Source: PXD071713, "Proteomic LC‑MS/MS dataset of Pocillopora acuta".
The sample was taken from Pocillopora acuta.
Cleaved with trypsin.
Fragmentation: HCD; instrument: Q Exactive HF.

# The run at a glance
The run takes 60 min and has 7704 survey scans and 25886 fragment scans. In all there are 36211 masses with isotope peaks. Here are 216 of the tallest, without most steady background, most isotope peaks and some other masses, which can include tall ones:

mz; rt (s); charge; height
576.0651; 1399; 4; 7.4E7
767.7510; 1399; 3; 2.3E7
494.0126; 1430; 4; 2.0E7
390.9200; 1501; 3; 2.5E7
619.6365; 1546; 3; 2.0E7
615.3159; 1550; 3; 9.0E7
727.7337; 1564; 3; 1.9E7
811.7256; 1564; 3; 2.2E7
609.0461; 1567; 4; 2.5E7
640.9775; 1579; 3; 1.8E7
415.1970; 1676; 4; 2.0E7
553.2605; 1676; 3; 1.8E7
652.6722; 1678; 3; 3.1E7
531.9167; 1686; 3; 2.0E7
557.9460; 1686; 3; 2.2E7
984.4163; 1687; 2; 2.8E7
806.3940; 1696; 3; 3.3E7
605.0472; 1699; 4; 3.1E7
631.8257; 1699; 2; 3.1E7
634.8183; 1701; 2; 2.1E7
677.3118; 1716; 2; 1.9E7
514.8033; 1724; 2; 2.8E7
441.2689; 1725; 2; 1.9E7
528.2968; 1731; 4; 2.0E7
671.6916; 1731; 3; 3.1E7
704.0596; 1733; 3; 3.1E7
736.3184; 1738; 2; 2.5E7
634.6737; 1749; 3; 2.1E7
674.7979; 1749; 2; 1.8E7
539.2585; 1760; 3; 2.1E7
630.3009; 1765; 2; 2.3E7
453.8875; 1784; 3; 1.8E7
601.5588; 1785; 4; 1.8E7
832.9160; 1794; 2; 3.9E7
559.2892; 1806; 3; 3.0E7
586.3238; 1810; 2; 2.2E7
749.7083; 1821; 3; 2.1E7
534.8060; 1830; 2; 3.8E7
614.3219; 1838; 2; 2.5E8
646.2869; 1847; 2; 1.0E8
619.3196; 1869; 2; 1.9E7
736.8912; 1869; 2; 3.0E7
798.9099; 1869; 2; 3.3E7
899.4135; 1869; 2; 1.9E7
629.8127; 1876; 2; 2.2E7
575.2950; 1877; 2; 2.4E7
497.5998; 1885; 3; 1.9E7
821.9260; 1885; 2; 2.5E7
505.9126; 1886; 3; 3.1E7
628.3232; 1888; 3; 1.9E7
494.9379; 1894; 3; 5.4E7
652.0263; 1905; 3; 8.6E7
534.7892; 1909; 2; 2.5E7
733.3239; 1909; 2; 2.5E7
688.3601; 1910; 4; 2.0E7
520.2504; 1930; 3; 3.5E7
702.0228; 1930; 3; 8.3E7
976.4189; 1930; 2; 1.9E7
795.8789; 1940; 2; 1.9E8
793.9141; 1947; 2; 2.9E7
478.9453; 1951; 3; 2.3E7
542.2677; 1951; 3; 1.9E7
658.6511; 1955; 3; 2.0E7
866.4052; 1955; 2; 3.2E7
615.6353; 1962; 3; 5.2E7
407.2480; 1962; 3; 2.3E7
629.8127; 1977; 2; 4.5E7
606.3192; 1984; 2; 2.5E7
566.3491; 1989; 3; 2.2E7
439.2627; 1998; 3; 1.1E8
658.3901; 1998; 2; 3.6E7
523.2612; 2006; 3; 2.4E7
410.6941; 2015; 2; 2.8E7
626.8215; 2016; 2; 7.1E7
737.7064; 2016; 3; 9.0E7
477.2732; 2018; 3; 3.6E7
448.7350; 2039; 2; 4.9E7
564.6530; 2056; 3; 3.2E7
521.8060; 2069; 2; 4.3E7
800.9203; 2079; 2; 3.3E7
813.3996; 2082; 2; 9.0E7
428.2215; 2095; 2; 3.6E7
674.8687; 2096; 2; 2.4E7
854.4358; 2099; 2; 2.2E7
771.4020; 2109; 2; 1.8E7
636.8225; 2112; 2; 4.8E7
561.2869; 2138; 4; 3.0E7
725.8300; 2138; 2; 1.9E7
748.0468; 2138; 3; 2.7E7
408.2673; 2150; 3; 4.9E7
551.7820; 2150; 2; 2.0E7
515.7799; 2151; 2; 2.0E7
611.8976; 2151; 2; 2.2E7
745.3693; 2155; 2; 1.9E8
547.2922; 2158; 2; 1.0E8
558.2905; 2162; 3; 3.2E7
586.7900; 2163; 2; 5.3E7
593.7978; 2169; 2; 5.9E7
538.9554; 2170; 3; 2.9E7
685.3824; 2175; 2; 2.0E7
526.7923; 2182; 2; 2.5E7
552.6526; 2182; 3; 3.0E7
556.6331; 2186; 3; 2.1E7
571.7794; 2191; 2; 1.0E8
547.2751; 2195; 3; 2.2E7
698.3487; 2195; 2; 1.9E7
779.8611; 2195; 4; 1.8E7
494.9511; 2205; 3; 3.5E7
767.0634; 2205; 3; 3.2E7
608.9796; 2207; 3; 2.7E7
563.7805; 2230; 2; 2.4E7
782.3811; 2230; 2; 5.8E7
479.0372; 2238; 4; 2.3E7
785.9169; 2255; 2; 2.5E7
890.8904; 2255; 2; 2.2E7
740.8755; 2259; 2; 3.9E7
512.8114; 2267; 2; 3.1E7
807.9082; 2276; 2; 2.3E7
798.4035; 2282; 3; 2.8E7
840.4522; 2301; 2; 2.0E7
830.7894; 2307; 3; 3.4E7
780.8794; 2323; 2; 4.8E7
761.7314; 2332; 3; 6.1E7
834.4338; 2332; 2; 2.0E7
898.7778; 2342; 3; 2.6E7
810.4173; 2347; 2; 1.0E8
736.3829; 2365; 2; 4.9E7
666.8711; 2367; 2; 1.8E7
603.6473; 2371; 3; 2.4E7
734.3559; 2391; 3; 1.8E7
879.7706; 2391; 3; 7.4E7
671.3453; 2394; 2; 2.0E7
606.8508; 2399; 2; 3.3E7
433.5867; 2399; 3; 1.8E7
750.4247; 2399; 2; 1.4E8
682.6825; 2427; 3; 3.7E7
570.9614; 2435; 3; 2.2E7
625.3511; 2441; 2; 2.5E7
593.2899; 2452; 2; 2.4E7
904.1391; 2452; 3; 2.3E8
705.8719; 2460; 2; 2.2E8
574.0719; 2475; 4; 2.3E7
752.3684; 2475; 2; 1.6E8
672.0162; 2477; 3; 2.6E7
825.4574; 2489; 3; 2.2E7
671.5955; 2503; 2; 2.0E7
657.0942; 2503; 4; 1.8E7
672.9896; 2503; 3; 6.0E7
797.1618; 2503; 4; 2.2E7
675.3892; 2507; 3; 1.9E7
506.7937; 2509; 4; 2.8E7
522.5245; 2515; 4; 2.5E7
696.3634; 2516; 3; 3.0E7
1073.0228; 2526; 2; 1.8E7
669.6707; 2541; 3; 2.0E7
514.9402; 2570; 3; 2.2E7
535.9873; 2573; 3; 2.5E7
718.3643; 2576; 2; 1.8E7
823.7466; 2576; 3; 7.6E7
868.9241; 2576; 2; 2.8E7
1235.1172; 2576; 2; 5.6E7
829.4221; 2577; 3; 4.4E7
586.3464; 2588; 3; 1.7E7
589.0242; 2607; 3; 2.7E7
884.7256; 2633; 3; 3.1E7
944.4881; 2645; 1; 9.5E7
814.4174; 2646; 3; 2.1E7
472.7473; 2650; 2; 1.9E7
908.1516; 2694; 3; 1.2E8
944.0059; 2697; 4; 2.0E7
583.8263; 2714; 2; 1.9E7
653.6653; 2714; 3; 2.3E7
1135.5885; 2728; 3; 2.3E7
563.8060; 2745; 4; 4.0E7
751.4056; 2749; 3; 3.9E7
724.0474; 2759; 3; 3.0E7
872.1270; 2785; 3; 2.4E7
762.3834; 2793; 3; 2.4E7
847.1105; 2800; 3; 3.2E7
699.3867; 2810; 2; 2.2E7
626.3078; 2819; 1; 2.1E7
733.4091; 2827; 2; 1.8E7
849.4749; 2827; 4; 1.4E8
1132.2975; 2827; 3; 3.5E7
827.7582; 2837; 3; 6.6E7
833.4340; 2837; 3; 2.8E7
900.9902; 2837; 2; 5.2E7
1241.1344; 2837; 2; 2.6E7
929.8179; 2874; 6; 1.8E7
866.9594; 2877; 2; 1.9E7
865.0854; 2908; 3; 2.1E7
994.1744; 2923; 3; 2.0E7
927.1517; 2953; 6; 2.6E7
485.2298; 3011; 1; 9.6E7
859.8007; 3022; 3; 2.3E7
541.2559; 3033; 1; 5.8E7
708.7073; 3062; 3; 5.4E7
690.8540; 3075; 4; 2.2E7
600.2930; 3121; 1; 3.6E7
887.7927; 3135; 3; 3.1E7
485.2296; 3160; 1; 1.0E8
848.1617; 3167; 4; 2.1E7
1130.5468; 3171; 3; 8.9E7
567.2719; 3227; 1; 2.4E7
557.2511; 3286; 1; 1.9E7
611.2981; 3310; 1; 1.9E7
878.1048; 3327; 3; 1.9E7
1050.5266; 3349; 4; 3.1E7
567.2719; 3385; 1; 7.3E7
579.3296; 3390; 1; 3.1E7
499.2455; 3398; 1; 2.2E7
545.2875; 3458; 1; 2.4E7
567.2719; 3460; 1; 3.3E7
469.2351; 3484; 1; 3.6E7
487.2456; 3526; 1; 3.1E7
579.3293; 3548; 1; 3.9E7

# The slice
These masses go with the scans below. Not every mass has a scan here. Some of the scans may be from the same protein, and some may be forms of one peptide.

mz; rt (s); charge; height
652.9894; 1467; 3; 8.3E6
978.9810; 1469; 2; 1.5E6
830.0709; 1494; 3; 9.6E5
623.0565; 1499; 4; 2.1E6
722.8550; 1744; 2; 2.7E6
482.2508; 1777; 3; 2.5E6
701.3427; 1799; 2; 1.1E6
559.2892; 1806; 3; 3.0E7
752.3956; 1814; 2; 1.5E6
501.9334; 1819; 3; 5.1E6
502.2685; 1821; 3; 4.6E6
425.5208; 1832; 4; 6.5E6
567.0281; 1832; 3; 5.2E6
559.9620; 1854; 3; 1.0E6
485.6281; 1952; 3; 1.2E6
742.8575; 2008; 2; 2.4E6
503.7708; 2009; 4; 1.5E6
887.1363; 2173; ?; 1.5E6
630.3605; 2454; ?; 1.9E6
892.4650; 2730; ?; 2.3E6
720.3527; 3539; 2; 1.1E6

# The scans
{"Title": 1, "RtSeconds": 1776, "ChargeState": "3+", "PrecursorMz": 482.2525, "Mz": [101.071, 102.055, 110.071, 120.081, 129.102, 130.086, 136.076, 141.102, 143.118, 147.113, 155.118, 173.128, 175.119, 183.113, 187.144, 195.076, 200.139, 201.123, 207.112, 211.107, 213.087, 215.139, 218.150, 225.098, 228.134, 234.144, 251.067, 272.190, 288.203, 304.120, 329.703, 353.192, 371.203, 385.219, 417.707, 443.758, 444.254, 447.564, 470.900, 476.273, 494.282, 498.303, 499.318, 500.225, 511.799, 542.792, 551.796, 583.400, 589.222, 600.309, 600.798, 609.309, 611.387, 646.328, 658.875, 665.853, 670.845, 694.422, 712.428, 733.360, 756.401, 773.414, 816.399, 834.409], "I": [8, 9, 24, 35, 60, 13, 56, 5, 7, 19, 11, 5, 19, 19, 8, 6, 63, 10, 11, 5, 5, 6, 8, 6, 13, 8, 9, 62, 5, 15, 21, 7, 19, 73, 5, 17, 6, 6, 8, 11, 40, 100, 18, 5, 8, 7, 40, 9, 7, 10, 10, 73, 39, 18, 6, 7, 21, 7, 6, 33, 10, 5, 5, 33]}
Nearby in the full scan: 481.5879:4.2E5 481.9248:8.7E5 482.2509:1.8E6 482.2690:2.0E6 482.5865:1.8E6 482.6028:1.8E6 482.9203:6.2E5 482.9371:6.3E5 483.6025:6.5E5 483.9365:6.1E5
Proposed peptides:
1. NLDDTIDDVRLR (confident)
From: Polyadenylate-binding protein (pdam_00018319, A0A3M6U9U0, Pocillopora damicornis)
Peak identities:
609.31 → y10++
200.14 → a2
272.19 → y4++
494.28 → y8++
551.80 → y9++
329.70 → y5++
175.12 → y1
443.76 → y7++
228.13 → b2
756.40 → y6-NH3
600.31 → y10-H2O++
600.80 → y10-NH3++
665.85 → y11++
542.79 → y9-H2O++
288.20 → y2
211.11 → b2-NH3
Further peaks fit a co-eluting peptide: RLDILTSFQHSK, 3+, precursor 482.27. Ions: y1 147.11, y2 234.14, y3 371.20, b3 385.22, b4 498.30, b5 611.39, y5 646.33, y6 733.36, y7 834.41

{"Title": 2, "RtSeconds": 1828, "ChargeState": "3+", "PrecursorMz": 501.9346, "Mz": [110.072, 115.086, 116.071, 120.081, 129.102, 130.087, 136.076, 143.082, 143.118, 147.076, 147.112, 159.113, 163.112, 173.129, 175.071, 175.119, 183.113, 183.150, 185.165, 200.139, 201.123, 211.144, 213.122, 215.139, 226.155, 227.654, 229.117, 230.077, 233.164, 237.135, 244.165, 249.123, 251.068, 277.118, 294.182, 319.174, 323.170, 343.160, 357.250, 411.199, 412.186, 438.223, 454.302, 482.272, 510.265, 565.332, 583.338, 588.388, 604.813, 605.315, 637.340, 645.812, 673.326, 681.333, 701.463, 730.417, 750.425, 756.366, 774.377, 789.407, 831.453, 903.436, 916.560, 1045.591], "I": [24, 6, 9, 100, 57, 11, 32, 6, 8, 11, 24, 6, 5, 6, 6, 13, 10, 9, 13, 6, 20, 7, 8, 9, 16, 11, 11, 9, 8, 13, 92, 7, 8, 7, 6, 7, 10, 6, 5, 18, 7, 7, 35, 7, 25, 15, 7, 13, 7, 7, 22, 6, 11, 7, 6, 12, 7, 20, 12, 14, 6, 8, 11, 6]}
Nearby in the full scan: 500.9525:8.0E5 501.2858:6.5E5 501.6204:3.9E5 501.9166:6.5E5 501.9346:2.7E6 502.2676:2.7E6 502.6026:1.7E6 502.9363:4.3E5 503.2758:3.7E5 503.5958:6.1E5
Proposed peptides:
1. SSVHVYTFEPLPK (confident)
From: Uncharacterized protein (pdam_00008000, A0A3M6U4M1, Pocillopora damicornis)
Peak identities:
120.08 → imm F
244.17 → y2
129.10 → y1-H2O
454.30 → y4
136.08 → imm Y
510.27 → b5
147.11 → y1
110.07 → imm H
756.37 → b7-H2O
411.20 → b4
226.16 → y2-H2O
565.33 → y5-H2O
237.14 → int VH
774.38 → b7
730.42 → y6
130.09 → y1-NH3
673.33 → b6
227.65 → y4++
147.08 → a2
183.15 → int PL-CO
903.44 → b8-H2O
583.34 → y5
482.27 → a5
412.19 → int YTF
249.12 → int TF
211.14 → int PL
277.12 → int FE
175.07 → b2
831.45 → y7
357.25 → y3
Further peaks fit a co-eluting peptide: IDNLESQLTALRK, 3+, precursor 500.95. Ions: b2 229.12, b3 343.16, y6 701.46, y8 916.56, y9 1045.59

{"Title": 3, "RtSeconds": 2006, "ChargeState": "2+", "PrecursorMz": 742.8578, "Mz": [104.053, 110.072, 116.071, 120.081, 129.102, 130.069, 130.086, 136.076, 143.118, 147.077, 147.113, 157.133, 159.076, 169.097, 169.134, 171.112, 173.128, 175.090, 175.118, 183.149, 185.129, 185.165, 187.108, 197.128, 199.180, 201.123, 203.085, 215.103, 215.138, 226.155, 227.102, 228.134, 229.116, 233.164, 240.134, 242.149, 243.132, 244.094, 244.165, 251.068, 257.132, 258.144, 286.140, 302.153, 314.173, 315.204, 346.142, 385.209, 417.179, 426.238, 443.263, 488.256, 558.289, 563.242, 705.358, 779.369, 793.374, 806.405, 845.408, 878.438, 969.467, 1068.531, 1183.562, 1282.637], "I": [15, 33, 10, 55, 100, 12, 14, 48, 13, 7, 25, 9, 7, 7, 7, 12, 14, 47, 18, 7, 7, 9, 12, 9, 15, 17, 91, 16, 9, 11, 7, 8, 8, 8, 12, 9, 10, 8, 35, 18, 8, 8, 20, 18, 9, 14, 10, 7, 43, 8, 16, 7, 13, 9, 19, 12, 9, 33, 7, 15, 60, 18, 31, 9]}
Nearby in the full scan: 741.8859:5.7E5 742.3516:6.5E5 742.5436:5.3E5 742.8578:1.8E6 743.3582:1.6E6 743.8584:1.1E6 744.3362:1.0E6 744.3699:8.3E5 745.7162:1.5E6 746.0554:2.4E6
Proposed peptides:
1. MAVDVYTFDQAPK (confident)
From: Uncharacterized protein (pdam_00008000, A0A3M6U4M1, Pocillopora damicornis)
Peak identities:
129.10 → y1-H2O
203.09 → b2
969.47 → y8
120.08 → imm F
136.08 → imm Y
175.09 → a2
417.18 → b4
244.17 → y2
806.41 → y7
1183.56 → y10
147.11 → y1
286.14 → int AVD
705.36 → y6
1068.53 → y9
302.15 → b3
443.26 → y4
215.10 → int VD
104.05 → imm M
130.09 → y1-NH3
315.20 → y3
558.29 → y5
143.12 → int AV-CO
187.11 → int VD-CO
171.11 → int AV
226.16 → y2-H2O
314.17 → int VDV
1282.64 → y11
244.09 → int DQ
426.24 → y4-NH3
169.10 → int AP
385.21 → int AVDV

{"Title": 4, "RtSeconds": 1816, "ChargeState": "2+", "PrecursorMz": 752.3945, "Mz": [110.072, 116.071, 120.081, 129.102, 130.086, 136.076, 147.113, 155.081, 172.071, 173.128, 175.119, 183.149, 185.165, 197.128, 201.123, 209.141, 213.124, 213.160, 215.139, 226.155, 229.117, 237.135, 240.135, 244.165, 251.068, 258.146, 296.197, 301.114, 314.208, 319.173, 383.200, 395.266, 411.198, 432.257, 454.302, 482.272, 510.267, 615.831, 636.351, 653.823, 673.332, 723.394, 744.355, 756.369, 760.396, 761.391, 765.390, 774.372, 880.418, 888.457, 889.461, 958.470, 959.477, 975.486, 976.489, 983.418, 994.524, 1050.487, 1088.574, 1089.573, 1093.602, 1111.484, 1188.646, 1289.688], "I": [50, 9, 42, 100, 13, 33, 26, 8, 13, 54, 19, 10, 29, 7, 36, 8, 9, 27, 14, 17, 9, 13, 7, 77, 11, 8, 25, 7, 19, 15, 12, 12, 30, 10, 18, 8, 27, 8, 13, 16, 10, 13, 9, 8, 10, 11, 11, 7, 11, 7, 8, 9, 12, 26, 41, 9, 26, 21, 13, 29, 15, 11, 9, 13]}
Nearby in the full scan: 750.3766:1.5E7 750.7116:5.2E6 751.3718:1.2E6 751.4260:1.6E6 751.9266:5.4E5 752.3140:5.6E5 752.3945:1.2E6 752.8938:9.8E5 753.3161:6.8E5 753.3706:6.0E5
The same neutral mass as scan 2, at another charge and at about the same time. The peaks in common include that scan's b4, b5, b6, b7, y1, y2 and y4.
Proposed peptides:
1. SSVHVYTFEPLPK (confident)
From: Uncharacterized protein (pdam_00008000, A0A3M6U4M1, Pocillopora damicornis)
Peak identities:
129.10 → y1-H2O
244.17 → y2
110.07 → imm H
120.08 → imm F
136.08 → imm Y
411.20 → b4
510.27 → b5
147.11 → y1
994.52 → y8
1050.49 → b9
454.30 → y4
226.16 → y2-H2O
1093.60 → y9
130.09 → y1-NH3
673.33 → b6
615.83 → y10++
482.27 → a5
756.37 → b7-H2O
774.37 → b7

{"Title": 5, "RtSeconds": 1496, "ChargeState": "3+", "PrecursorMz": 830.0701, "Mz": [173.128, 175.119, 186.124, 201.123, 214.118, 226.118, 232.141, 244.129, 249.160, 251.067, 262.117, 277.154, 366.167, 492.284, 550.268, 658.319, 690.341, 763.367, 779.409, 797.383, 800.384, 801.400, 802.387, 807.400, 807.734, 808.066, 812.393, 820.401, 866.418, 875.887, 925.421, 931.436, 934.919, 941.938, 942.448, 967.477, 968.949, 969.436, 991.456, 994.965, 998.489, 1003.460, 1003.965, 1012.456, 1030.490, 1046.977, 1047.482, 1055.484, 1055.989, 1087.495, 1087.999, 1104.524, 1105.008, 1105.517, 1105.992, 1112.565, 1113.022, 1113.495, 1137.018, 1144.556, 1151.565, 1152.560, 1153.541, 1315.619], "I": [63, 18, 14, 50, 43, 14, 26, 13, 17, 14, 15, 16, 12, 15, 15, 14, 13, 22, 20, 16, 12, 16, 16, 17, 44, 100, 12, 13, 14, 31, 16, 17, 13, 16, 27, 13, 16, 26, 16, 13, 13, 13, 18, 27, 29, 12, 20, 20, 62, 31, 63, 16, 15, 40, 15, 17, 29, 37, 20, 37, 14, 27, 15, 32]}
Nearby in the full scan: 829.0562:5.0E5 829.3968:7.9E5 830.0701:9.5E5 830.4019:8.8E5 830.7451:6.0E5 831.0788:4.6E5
Proposed peptides:
1. SLIDAQENPKDATYYTKVM[Oxidation]ER (probable)
From: protein disulfide-isomerase (PMEA_00028588, A0AAU9VXR6, Pocillopora meandrina)
Peak identities:
1088.00 → y18++
173.13 → a2
201.12 → b2
1105.52 → y8
1144.56 → y19++
1030.49 → y17++
763.37 → y19+++
779.41 → y6
175.12 → y1
550.27 → y4
492.28 → int YTKV
866.42 → y14++
998.49 → y17-CH4SO++
994.97 → y16++
800.38 → y13-H2O++

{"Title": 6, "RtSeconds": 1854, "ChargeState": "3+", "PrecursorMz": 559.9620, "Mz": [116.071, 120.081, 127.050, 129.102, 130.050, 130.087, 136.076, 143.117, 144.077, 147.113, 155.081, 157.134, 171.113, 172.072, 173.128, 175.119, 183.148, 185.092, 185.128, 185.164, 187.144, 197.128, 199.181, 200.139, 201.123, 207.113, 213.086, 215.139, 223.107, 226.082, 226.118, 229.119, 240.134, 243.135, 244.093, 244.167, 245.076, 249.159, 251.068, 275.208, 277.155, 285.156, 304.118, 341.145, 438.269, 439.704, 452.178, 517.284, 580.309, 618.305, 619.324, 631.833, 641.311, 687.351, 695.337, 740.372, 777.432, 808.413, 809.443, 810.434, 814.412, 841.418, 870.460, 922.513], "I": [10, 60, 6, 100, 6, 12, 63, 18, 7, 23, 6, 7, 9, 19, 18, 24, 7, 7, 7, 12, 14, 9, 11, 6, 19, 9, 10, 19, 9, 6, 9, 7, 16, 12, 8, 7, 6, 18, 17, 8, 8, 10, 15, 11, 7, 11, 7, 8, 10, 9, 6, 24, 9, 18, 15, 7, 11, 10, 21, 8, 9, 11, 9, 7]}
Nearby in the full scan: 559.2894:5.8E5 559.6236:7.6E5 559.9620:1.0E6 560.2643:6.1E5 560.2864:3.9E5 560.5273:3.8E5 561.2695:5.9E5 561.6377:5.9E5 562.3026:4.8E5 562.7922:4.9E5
Proposed peptides:
1. NGIEPDQIEELYKK with an M+2 precursor (confident)
From: Large ribosomal subunit protein uL18 (pdam_00022189, A0A3M6UZY0, Pocillopora damicornis)
Peak identities:
129.10 → y1-H2O
136.08 → imm Y
631.83 → y10++
147.11 → y1
809.44 → y6
172.07 → b2
687.35 → y11-H2O++
130.09 → y1-NH3
341.15 → int PDQ
285.16 → b3
275.21 → y2
517.28 → y8-NH3++
144.08 → a2
922.51 → y7
438.27 → y3

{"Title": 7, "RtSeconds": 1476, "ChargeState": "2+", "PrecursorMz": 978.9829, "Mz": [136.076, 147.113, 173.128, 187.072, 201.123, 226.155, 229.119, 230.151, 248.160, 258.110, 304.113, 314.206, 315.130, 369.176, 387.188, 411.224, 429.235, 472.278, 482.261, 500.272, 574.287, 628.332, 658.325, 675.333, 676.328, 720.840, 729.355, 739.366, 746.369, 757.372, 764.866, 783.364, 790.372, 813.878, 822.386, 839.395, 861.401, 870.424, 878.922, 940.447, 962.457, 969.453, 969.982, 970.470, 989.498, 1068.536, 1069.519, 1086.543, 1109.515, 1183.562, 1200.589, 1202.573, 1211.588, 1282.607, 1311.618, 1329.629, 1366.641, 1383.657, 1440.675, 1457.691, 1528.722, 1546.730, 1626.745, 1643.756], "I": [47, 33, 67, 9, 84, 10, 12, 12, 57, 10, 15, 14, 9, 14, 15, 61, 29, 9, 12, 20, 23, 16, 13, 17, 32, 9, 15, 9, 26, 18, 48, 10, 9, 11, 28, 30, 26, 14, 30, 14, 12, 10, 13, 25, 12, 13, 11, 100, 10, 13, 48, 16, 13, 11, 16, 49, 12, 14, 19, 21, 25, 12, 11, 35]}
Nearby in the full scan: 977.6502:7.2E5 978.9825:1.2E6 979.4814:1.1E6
Against scan 5, this peptide measures about 531.24 Da lighter. Shared peaks include that scan's b2. Shifted by that mass, divided by the ion's charge: that scan's y8 to 574.29 (y4 here), y16++ to 729.36 (y12++ here), y17++ to 764.87 (y13++ here), y18++ to 822.39 (y14++ here), y19++ to 878.92 (y15++ here).
Proposed peptides:
1. SLIDAQENPKDATYYTK (confident)
From: protein disulfide-isomerase (PMEA_00028588, A0AAU9VXR6, Pocillopora meandrina)
Peak identities:
1086.54 → y9
201.12 → b2
173.13 → a2
411.22 → y3
248.16 → y2
1329.63 → y11
764.87 → y13++
1200.59 → y10
136.08 → imm Y
1643.76 → y14
147.11 → y1
676.33 → int PKDATY
878.92 → y15++
429.24 → b4
822.39 → y14++
861.40 → y7
746.37 → y6
970.47 → precursor-NH3++
1528.72 → y13
574.29 → y4
1457.69 → y12
500.27 → b5
1440.68 → y12-NH3
757.37 → b7
675.33 → y5
1311.62 → y11-H2O
628.33 → b6
729.36 → y12++
314.21 → b3
1068.54 → y9-H2O
1211.59 → b11
969.98 → precursor-H2O++
1183.56 → y10-NH3
1366.64 → b13-NH3
230.15 → y2-H2O
482.26 → b5-H2O
1546.73 → b14
989.50 → y8
229.12 → int ID
1626.75 → y14-NH3
1069.52 → y9-NH3
258.11 → int QE
226.16 → int PK
720.84 → y12-NH3++
315.13 → int DAQ
472.28 → a5
739.37 → b7-H2O
187.07 → int DA

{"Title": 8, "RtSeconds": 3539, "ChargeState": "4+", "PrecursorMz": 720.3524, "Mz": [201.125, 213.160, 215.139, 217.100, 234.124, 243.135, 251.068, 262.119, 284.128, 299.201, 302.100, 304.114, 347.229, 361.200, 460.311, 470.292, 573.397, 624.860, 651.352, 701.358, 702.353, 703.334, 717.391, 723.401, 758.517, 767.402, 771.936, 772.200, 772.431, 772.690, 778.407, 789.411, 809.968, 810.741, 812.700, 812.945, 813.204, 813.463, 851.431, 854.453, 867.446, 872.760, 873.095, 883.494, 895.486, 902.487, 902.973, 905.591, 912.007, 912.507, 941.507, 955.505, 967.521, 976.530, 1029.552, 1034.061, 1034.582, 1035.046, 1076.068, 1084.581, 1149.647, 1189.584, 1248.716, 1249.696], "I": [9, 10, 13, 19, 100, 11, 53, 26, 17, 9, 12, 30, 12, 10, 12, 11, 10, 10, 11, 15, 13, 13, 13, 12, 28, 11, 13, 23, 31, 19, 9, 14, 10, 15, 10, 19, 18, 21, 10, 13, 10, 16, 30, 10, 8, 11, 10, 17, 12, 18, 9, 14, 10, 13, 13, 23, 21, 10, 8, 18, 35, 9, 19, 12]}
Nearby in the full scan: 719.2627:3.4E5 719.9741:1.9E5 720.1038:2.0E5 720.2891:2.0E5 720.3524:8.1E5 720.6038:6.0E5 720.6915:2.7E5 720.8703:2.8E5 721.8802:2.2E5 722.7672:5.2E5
Proposed peptides:
1. NFGEDM[Oxidation]TDEGFKELVDEFGKILSLK with an M+1 precursor (confident)
From: Polyadenylate-binding protein (pdam_00018319, A0A3M6U9U0, Pocillopora damicornis)
Peak identities:
234.12 → a2
1149.65 → y10
873.10 → y23+++ iso1
758.52 → y7
262.12 → b2
1034.06 → y18++
1248.72 → y11
912.51 → y16++ iso1
1084.58 → y19++
905.59 → y8
872.76 → y23+++
810.74 → y21+++
976.53 → y17++
302.10 → int GED
460.31 → y4
912.01 → y16++
347.23 → y3
723.40 → y19+++
651.35 → y17+++
573.40 → y5
624.86 → y11++
883.49 → y15++
809.97 → y14++
967.52 → y17-H2O++
1076.07 → y19-NH3++

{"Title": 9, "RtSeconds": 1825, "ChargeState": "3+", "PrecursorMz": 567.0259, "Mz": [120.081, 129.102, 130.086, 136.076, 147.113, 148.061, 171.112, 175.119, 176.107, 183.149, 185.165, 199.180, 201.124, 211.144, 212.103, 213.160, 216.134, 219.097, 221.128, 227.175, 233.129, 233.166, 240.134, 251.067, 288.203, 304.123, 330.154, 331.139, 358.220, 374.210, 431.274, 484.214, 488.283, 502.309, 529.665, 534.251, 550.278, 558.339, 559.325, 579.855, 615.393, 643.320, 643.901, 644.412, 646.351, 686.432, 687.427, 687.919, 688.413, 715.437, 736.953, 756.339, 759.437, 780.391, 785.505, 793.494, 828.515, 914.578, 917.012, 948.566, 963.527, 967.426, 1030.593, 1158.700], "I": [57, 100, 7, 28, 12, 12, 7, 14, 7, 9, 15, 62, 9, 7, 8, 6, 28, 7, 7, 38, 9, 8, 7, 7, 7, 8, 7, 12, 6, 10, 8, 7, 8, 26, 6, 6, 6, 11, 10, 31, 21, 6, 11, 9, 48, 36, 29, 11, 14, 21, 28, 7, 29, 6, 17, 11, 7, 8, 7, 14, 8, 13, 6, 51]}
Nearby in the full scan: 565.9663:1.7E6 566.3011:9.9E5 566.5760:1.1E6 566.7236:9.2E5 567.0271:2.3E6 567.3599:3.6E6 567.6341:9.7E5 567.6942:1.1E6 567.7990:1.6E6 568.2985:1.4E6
Proposed peptides:
1. ILVSKPLYVALAQRK (confident)
From: Polyadenylate-binding protein (pdam_00018319, A0A3M6U9U0, Pocillopora damicornis)
Peak identities:
129.10 → y1-H2O
199.18 → a2
1158.70 → y10
227.18 → b2
686.43 → y6
579.86 → y10++
216.13 → int SK
136.08 → imm Y
736.95 → y13++
502.31 → y4
615.39 → y5
785.51 → y7
185.17 → int LV-CO
948.57 → y8
147.11 → y1
793.49 → y14++
643.90 → y11++
374.21 → int PLY
183.15 → int PL-CO
914.58 → b8
431.27 → y3
130.09 → y1-NH3
211.14 → int PL
171.11 → int VA
213.16 → int LV

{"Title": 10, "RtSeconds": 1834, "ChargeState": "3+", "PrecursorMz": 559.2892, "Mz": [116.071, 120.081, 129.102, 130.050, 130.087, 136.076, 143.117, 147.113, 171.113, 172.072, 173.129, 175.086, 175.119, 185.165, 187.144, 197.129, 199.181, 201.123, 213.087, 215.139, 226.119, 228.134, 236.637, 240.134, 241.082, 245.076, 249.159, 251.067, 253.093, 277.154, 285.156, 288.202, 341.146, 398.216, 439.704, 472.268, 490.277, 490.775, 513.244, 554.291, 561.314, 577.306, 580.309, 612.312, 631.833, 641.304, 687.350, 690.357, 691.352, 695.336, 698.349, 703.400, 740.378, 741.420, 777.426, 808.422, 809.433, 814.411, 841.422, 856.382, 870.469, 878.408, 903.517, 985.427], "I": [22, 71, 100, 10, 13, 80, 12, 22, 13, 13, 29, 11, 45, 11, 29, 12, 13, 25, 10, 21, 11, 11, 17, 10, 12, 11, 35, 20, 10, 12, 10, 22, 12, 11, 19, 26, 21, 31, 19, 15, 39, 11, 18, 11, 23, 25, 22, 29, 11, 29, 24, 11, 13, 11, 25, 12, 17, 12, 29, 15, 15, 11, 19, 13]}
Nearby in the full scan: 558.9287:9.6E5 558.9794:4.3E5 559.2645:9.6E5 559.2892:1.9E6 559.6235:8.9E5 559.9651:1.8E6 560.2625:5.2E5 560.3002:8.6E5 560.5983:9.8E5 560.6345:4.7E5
Proposed peptides:
1. NGIEPDQIEELYKK (probable)
From: Large ribosomal subunit protein uL18 (pdam_00022189, A0A3M6UZY0, Pocillopora damicornis)
Peak identities:
129.10 → y1-H2O
136.08 → imm Y
631.83 → y10++
687.35 → y11-H2O++
147.11 → y1
809.43 → y6
172.07 → b2
130.09 → y1-NH3
285.16 → b3

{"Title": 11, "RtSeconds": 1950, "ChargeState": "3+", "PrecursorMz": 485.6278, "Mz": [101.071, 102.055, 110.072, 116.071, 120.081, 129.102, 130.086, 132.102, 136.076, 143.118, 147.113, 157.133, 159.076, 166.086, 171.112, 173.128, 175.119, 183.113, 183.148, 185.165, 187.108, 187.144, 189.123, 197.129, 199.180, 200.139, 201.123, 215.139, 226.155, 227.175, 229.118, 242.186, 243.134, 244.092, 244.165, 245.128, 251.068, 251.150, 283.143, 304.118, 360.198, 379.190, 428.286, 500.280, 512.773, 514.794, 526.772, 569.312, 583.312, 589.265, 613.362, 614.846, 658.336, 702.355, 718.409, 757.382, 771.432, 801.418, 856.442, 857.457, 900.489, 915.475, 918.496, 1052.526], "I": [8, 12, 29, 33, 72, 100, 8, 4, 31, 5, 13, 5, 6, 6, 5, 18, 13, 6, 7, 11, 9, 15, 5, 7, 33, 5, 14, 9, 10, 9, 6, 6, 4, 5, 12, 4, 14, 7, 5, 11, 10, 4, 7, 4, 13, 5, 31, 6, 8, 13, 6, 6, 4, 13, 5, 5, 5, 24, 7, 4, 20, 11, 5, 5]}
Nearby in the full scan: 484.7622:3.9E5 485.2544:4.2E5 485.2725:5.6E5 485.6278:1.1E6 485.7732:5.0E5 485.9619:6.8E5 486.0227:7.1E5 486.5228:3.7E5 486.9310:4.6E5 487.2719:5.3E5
Proposed peptides:
1. ILSLKVVINDQGR (confident)
From: Polyadenylate-binding protein (pdam_00018319, A0A3M6U9U0, Pocillopora damicornis)
Peak identities:
199.18 → a2
801.42 → y7
900.49 → y8
589.27 → y5
702.36 → y6
175.12 → y1
360.20 → y3
227.18 → b2
101.07 → imm Q
614.85 → y11++
514.79 → y9++

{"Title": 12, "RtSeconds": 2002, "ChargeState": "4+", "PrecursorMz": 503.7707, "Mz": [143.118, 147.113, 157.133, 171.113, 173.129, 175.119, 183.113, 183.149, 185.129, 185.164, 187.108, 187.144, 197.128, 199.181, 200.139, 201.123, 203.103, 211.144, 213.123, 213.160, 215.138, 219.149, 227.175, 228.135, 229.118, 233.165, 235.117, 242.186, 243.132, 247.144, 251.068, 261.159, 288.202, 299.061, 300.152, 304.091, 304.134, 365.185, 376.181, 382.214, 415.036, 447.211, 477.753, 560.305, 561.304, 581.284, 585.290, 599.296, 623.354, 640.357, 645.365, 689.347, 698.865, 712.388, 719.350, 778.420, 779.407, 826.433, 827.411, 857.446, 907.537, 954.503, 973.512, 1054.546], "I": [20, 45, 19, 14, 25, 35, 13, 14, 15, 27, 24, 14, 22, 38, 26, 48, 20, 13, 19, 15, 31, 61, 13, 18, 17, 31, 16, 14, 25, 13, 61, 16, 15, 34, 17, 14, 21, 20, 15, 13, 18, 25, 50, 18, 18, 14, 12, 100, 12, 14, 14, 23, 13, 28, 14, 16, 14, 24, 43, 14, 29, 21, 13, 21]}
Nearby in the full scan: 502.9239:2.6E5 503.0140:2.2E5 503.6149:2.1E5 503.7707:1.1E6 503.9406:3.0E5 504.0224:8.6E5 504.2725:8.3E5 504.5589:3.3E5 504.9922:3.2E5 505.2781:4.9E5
Proposed peptides:
1. VFGALKGAVDGGLDIPHSMK (probable)
From: Large ribosomal subunit protein uL18 (pdam_00022189, A0A3M6UZY0, Pocillopora damicornis)
Peak identities:
599.30 → y5
219.15 → a2
147.11 → y1
827.41 → y7
712.39 → y6
1054.55 → y10
365.19 → y3
228.14 → int GAV
300.15 → y5++
581.28 → y5-H2O
247.14 → b2
585.29 → y11++

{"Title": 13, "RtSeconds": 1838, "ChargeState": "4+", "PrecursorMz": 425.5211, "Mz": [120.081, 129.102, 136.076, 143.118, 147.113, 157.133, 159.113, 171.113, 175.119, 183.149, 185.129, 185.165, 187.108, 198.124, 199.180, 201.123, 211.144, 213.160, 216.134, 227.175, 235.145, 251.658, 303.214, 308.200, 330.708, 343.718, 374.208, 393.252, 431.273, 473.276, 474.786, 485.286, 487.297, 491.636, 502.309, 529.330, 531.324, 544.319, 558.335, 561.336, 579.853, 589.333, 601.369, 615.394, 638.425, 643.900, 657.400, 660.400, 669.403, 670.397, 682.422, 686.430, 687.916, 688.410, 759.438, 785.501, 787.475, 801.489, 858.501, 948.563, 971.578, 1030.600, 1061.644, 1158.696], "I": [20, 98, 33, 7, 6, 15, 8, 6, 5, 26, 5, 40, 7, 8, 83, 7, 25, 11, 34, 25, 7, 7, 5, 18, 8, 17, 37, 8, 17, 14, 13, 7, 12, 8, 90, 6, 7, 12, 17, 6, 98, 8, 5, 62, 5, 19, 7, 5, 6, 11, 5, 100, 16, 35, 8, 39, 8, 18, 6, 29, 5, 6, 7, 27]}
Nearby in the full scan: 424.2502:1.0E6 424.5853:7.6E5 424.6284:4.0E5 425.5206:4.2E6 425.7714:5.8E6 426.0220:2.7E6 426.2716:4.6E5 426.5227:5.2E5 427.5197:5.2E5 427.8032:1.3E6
The same neutral mass as scan 9, in a different charge state and at about the same time. The peaks in common include scan 9's y4, y5, y6, y7, y8, y10, y10++ and y11++.
Proposed peptides:
1. ILVSKPLYVALAQRK (confident)
From: Polyadenylate-binding protein (pdam_00018319, A0A3M6U9U0, Pocillopora damicornis)
Peak identities:
686.43 → y6
129.10 → y1-H2O
579.85 → y10++
502.31 → y4
199.18 → a2
615.39 → y5
185.17 → int LV-CO
785.50 → y7
374.21 → int PLY
216.13 → int SK
136.08 → imm Y
948.56 → y8
1158.70 → y10
183.15 → int PL-CO
211.14 → int PL
227.18 → b2
643.90 → y11++
308.20 → y5++
431.27 → y3
343.72 → y6++
157.13 → int AL-CO
473.28 → int PLYV
474.79 → y8++
213.16 → int LV
393.25 → y7++
159.11 → int VS-CO
198.12 → int SK-H2O
491.64 → y13+++
1061.64 → y9
251.66 → y4++
657.40 → int PLYVAL
485.29 → y4-NH3
143.12 → int VA-CO
187.11 → int VS
531.32 → y9++
669.40 → y6-NH3
529.33 → y14+++
171.11 → int VA
147.11 → y1
185.13 → int AL
638.43 → b6
303.21 → y2

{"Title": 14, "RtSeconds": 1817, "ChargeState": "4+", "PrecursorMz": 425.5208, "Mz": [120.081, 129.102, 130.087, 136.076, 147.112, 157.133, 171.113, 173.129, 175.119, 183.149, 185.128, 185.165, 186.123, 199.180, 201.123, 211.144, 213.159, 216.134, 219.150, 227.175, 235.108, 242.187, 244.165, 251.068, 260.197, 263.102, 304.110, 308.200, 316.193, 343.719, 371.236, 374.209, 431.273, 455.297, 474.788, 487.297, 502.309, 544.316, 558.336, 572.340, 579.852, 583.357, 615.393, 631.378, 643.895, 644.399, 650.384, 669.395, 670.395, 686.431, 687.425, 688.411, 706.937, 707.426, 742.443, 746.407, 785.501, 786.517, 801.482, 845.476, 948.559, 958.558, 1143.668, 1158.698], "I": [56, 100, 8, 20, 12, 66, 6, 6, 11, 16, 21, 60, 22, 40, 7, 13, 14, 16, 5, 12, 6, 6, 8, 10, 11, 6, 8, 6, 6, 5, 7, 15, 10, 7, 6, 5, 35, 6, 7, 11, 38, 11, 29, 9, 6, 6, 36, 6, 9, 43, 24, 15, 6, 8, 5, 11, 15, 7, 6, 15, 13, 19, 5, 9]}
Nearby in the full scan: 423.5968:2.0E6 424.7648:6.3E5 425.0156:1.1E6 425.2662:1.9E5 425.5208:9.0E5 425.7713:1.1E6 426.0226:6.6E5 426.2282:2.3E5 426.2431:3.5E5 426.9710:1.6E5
The same precursor as scan 13 and at about the same time. The peaks in common include that scan's y6, y6++, y7, y8, y8++, y10, y10++ and y11++.
Proposed peptides:
1. ILVSKPLYVALAQRK (confident)
From: Polyadenylate-binding protein (pdam_00018319, A0A3M6U9U0, Pocillopora damicornis)
Peak identities:
129.10 → y1-H2O
686.43 → y6
199.18 → a2
579.85 → y10++
502.31 → y4
615.39 → y5
136.08 → imm Y
374.21 → int PLY
785.50 → y7
948.56 → y8
227.18 → b2
147.11 → y1
431.27 → y3
1158.70 → y10
130.09 → y1-NH3
644.40 → y11++ iso1
308.20 → y5++
544.32 → int PLYVA
643.90 → y11++
474.79 → y8++
343.72 → y6++
Further peaks fit a co-eluting peptide: VIAIGVGKLVDNKELK, 4+, precursor 424.76. Ions: b2 213.16, y2 260.20, y5 631.38, y6 746.41, y7 845.48, y8 958.56, y10 1143.67

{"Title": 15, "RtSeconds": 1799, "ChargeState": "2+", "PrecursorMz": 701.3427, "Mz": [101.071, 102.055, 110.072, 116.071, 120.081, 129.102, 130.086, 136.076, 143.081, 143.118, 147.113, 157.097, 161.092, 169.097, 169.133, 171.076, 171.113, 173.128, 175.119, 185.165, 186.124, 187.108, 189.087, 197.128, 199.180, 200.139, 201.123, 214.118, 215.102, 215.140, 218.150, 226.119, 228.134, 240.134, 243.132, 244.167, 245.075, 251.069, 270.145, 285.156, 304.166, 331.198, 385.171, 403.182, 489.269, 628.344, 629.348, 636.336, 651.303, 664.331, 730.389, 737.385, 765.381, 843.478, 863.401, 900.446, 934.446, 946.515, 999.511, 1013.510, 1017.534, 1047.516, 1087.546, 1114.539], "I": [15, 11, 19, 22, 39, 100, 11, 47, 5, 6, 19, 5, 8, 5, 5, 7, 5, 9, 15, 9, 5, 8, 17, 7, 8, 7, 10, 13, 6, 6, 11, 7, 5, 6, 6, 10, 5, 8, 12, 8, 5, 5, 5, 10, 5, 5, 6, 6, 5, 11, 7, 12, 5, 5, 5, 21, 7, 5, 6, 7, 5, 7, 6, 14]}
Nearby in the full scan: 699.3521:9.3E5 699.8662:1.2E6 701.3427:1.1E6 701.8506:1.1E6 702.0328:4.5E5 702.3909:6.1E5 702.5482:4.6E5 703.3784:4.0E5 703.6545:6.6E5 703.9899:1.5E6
Proposed peptides:
1. STVDVYTFASSPK (probable)
From: a variant or close relative of Uncharacterized protein (pdam_00008000, A0A3M6U4M1, Pocillopora damicornis)
Peak identities:
129.10 → y1-H2O
136.08 → imm Y
120.08 → imm F
900.45 → y8
147.11 → y1
189.09 → b2
1114.54 → y10
737.39 → y7
270.15 → b3-H2O
130.09 → y1-NH3
244.17 → y2
403.18 → b4
161.09 → a2
171.08 → b2-H2O
636.34 → y6
999.51 → y9
385.17 → b4-H2O
331.20 → y3
489.27 → y5

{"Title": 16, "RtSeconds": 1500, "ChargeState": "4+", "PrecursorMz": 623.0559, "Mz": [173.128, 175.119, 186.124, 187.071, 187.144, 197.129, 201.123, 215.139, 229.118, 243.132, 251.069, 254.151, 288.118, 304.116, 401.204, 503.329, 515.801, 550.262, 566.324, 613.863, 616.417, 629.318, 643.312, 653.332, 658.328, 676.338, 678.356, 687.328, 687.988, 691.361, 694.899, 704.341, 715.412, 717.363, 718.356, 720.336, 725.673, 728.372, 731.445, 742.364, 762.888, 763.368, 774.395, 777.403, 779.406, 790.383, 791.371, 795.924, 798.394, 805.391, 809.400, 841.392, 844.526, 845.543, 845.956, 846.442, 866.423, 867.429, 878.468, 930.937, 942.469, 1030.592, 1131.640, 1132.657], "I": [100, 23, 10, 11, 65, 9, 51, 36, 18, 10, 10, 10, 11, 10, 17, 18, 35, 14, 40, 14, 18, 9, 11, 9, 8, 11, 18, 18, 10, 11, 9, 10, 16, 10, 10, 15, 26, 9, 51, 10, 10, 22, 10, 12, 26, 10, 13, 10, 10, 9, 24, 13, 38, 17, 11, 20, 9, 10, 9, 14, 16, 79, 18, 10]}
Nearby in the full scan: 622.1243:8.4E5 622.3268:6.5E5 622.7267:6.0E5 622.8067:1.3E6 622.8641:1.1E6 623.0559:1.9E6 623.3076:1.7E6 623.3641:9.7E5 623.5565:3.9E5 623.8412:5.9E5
Proposed peptides:
1. SLIDAQENPKDATYYTKVM[Oxidation]ER with an M+1 precursor (probable)
From: protein disulfide-isomerase (PMEA_00028588, A0AAU9VXR6, Pocillopora meandrina)
Peak identities:
173.13 → a2
201.12 → b2
779.41 → y6
725.67 → y18+++
809.40 → y13++
175.12 → y1
763.37 → y19+++
678.36 → y5
687.33 → y17+++
942.47 → y7
715.41 → y6-CH4SO
930.94 → y15++
550.26 → y4
777.40 → y13-CH4SO++
288.12 → int DAT
878.47 → y7-CH4SO
866.42 → y14++

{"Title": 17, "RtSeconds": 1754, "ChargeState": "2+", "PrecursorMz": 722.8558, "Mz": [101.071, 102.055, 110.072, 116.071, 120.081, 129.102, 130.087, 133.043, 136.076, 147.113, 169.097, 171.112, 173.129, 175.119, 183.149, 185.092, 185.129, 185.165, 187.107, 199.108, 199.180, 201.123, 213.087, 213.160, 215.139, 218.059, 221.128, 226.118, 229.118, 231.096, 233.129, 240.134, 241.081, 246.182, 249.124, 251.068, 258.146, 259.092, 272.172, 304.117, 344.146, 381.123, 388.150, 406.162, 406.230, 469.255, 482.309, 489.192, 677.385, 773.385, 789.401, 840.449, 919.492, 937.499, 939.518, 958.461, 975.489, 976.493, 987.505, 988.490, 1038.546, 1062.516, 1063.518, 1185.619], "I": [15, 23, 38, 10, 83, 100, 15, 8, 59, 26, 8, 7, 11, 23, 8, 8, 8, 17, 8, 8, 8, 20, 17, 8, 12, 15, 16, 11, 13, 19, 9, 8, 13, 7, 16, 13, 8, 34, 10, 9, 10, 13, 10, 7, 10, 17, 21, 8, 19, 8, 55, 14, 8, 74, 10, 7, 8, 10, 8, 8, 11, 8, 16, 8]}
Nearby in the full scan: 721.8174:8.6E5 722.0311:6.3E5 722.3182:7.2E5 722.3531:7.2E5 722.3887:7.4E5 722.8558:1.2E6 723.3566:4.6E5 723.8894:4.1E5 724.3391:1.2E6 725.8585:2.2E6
Proposed peptides:
1. EEFTPYGTITSAK with an M+1 precursor (confident)
From: Polyadenylate-binding protein (pdam_00018319, A0A3M6U9U0, Pocillopora damicornis)
Peak identities:
129.10 → y1-H2O
120.08 → imm F
937.50 → y9
136.08 → imm Y
259.09 → b2
147.11 → y1
102.06 → a1
201.12 → y2-NH3
677.39 → y7
231.10 → a2
469.26 → y9++
221.13 → int FT-CO
249.12 → int FT
130.09 → y1-NH3
840.45 → y8
241.08 → b2-H2O
215.14 → int TI
1038.55 → y10
388.15 → b3-H2O
406.23 → y4
919.49 → y9-H2O
199.11 → int TP
489.19 → b4-H2O
1185.62 → y11
171.11 → int TP-CO
406.16 → b3

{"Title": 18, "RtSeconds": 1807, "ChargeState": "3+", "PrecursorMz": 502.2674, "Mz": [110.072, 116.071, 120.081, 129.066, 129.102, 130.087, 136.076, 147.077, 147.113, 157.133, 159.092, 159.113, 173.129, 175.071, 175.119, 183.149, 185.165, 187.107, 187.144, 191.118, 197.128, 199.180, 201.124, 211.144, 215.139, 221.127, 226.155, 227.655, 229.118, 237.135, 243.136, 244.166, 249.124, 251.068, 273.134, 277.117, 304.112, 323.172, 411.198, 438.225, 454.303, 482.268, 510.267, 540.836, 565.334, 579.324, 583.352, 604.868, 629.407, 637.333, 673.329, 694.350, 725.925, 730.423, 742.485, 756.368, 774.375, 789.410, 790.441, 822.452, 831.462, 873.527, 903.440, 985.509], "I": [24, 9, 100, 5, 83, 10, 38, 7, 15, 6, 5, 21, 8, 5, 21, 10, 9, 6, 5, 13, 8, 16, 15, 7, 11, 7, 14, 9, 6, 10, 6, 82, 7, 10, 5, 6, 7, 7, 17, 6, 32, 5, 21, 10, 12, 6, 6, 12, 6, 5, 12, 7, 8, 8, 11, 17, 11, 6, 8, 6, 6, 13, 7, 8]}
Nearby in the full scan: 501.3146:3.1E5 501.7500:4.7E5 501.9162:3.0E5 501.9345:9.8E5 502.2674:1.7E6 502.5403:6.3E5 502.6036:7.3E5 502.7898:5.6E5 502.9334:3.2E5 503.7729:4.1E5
Proposed peptides:
1. SSVHVYTFEPLPK with an M+1 precursor (confident)
From: Uncharacterized protein (pdam_00008000, A0A3M6U4M1, Pocillopora damicornis)
Peak identities:
120.08 → imm F
129.10 → y1-H2O
244.17 → y2
136.08 → imm Y
454.30 → y4
110.07 → imm H
510.27 → b5
159.11 → int SV-CO
411.20 → b4
756.37 → b7-H2O
147.11 → y1
226.16 → y2-H2O
565.33 → y5-H2O
673.33 → b6
774.38 → b7
237.14 → int VH
183.15 → int PL-CO
130.09 → y1-NH3
227.66 → y4++
730.42 → y6
903.44 → b8-H2O
249.12 → int TF
147.08 → a2
211.14 → int PL
221.13 → int TF-CO
187.11 → int SV
277.12 → int FE
831.46 → y7
583.35 → y5
175.07 → b2
482.27 → a5

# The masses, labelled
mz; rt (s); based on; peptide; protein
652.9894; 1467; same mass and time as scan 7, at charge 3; SLIDAQENPKDATYYTK; protein disulfide-isomerase (A0AAU9VXR6)
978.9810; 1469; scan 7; SLIDAQENPKDATYYTK; protein disulfide-isomerase (A0AAU9VXR6)
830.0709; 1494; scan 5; SLIDAQENPKDATYYTKVM[Oxidation]ER; protein disulfide-isomerase (A0AAU9VXR6)
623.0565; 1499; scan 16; SLIDAQENPKDATYYTKVM[Oxidation]ER with an M+1 precursor; protein disulfide-isomerase (A0AAU9VXR6)
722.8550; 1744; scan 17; EEFTPYGTITSAK with an M+1 precursor; Polyadenylate-binding protein (A0A3M6U9U0)
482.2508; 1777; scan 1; NLDDTIDDVRLR; Polyadenylate-binding protein (A0A3M6U9U0)
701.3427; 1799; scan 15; STVDVYTFASSPK; a variant or close relative of Uncharacterized protein (A0A3M6U4M1)
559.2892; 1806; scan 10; NGIEPDQIEELYKK; Large ribosomal subunit protein uL18 (A0A3M6UZY0)
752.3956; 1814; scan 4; SSVHVYTFEPLPK; Uncharacterized protein (A0A3M6U4M1)
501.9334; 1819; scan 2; SSVHVYTFEPLPK; Uncharacterized protein (A0A3M6U4M1)
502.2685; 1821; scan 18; SSVHVYTFEPLPK with an M+1 precursor; Uncharacterized protein (A0A3M6U4M1)
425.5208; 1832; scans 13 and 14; ILVSKPLYVALAQRK; Polyadenylate-binding protein (A0A3M6U9U0)
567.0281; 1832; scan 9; ILVSKPLYVALAQRK; Polyadenylate-binding protein (A0A3M6U9U0)
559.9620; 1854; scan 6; NGIEPDQIEELYKK with an M+2 precursor; Large ribosomal subunit protein uL18 (A0A3M6UZY0)
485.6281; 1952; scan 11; ILSLKVVINDQGR; Polyadenylate-binding protein (A0A3M6U9U0)
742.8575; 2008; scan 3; MAVDVYTFDQAPK; Uncharacterized protein (A0A3M6U4M1)
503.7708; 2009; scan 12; VFGALKGAVDGGLDIPHSMK; Large ribosomal subunit protein uL18 (A0A3M6UZY0)
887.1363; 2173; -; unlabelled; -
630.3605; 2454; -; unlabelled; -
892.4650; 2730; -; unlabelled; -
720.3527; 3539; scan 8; NFGEDM[Oxidation]TDEGFKELVDEFGKILSLK with an M+1 precursor; Polyadenylate-binding protein (A0A3M6U9U0)

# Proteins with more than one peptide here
- Scans 1, 8, 9, 11, 13, 14 and 17: 5 peptides of Polyadenylate-binding protein (pdam_00018319, A0A3M6U9U0, Pocillopora damicornis). These scans cover residues 201-233, 304-328 and 362-376 of its 637 residues.
- Scans 2, 3, 4, 15 and 18: 3 peptides of Uncharacterized protein (pdam_00008000, A0A3M6U4M1, Pocillopora damicornis) or of its close relatives.
- Scans 5, 7 and 16: 2 peptides of protein disulfide-isomerase (PMEA_00028588, A0AAU9VXR6, Pocillopora meandrina). These scans cover residues 288-308 of its 359 residues.
- Scans 6, 10 and 12: 2 peptides of Large ribosomal subunit protein uL18 (pdam_00022189, A0A3M6UZY0, Pocillopora damicornis). These scans cover residues 159-178 and 229-242 of its 302 residues.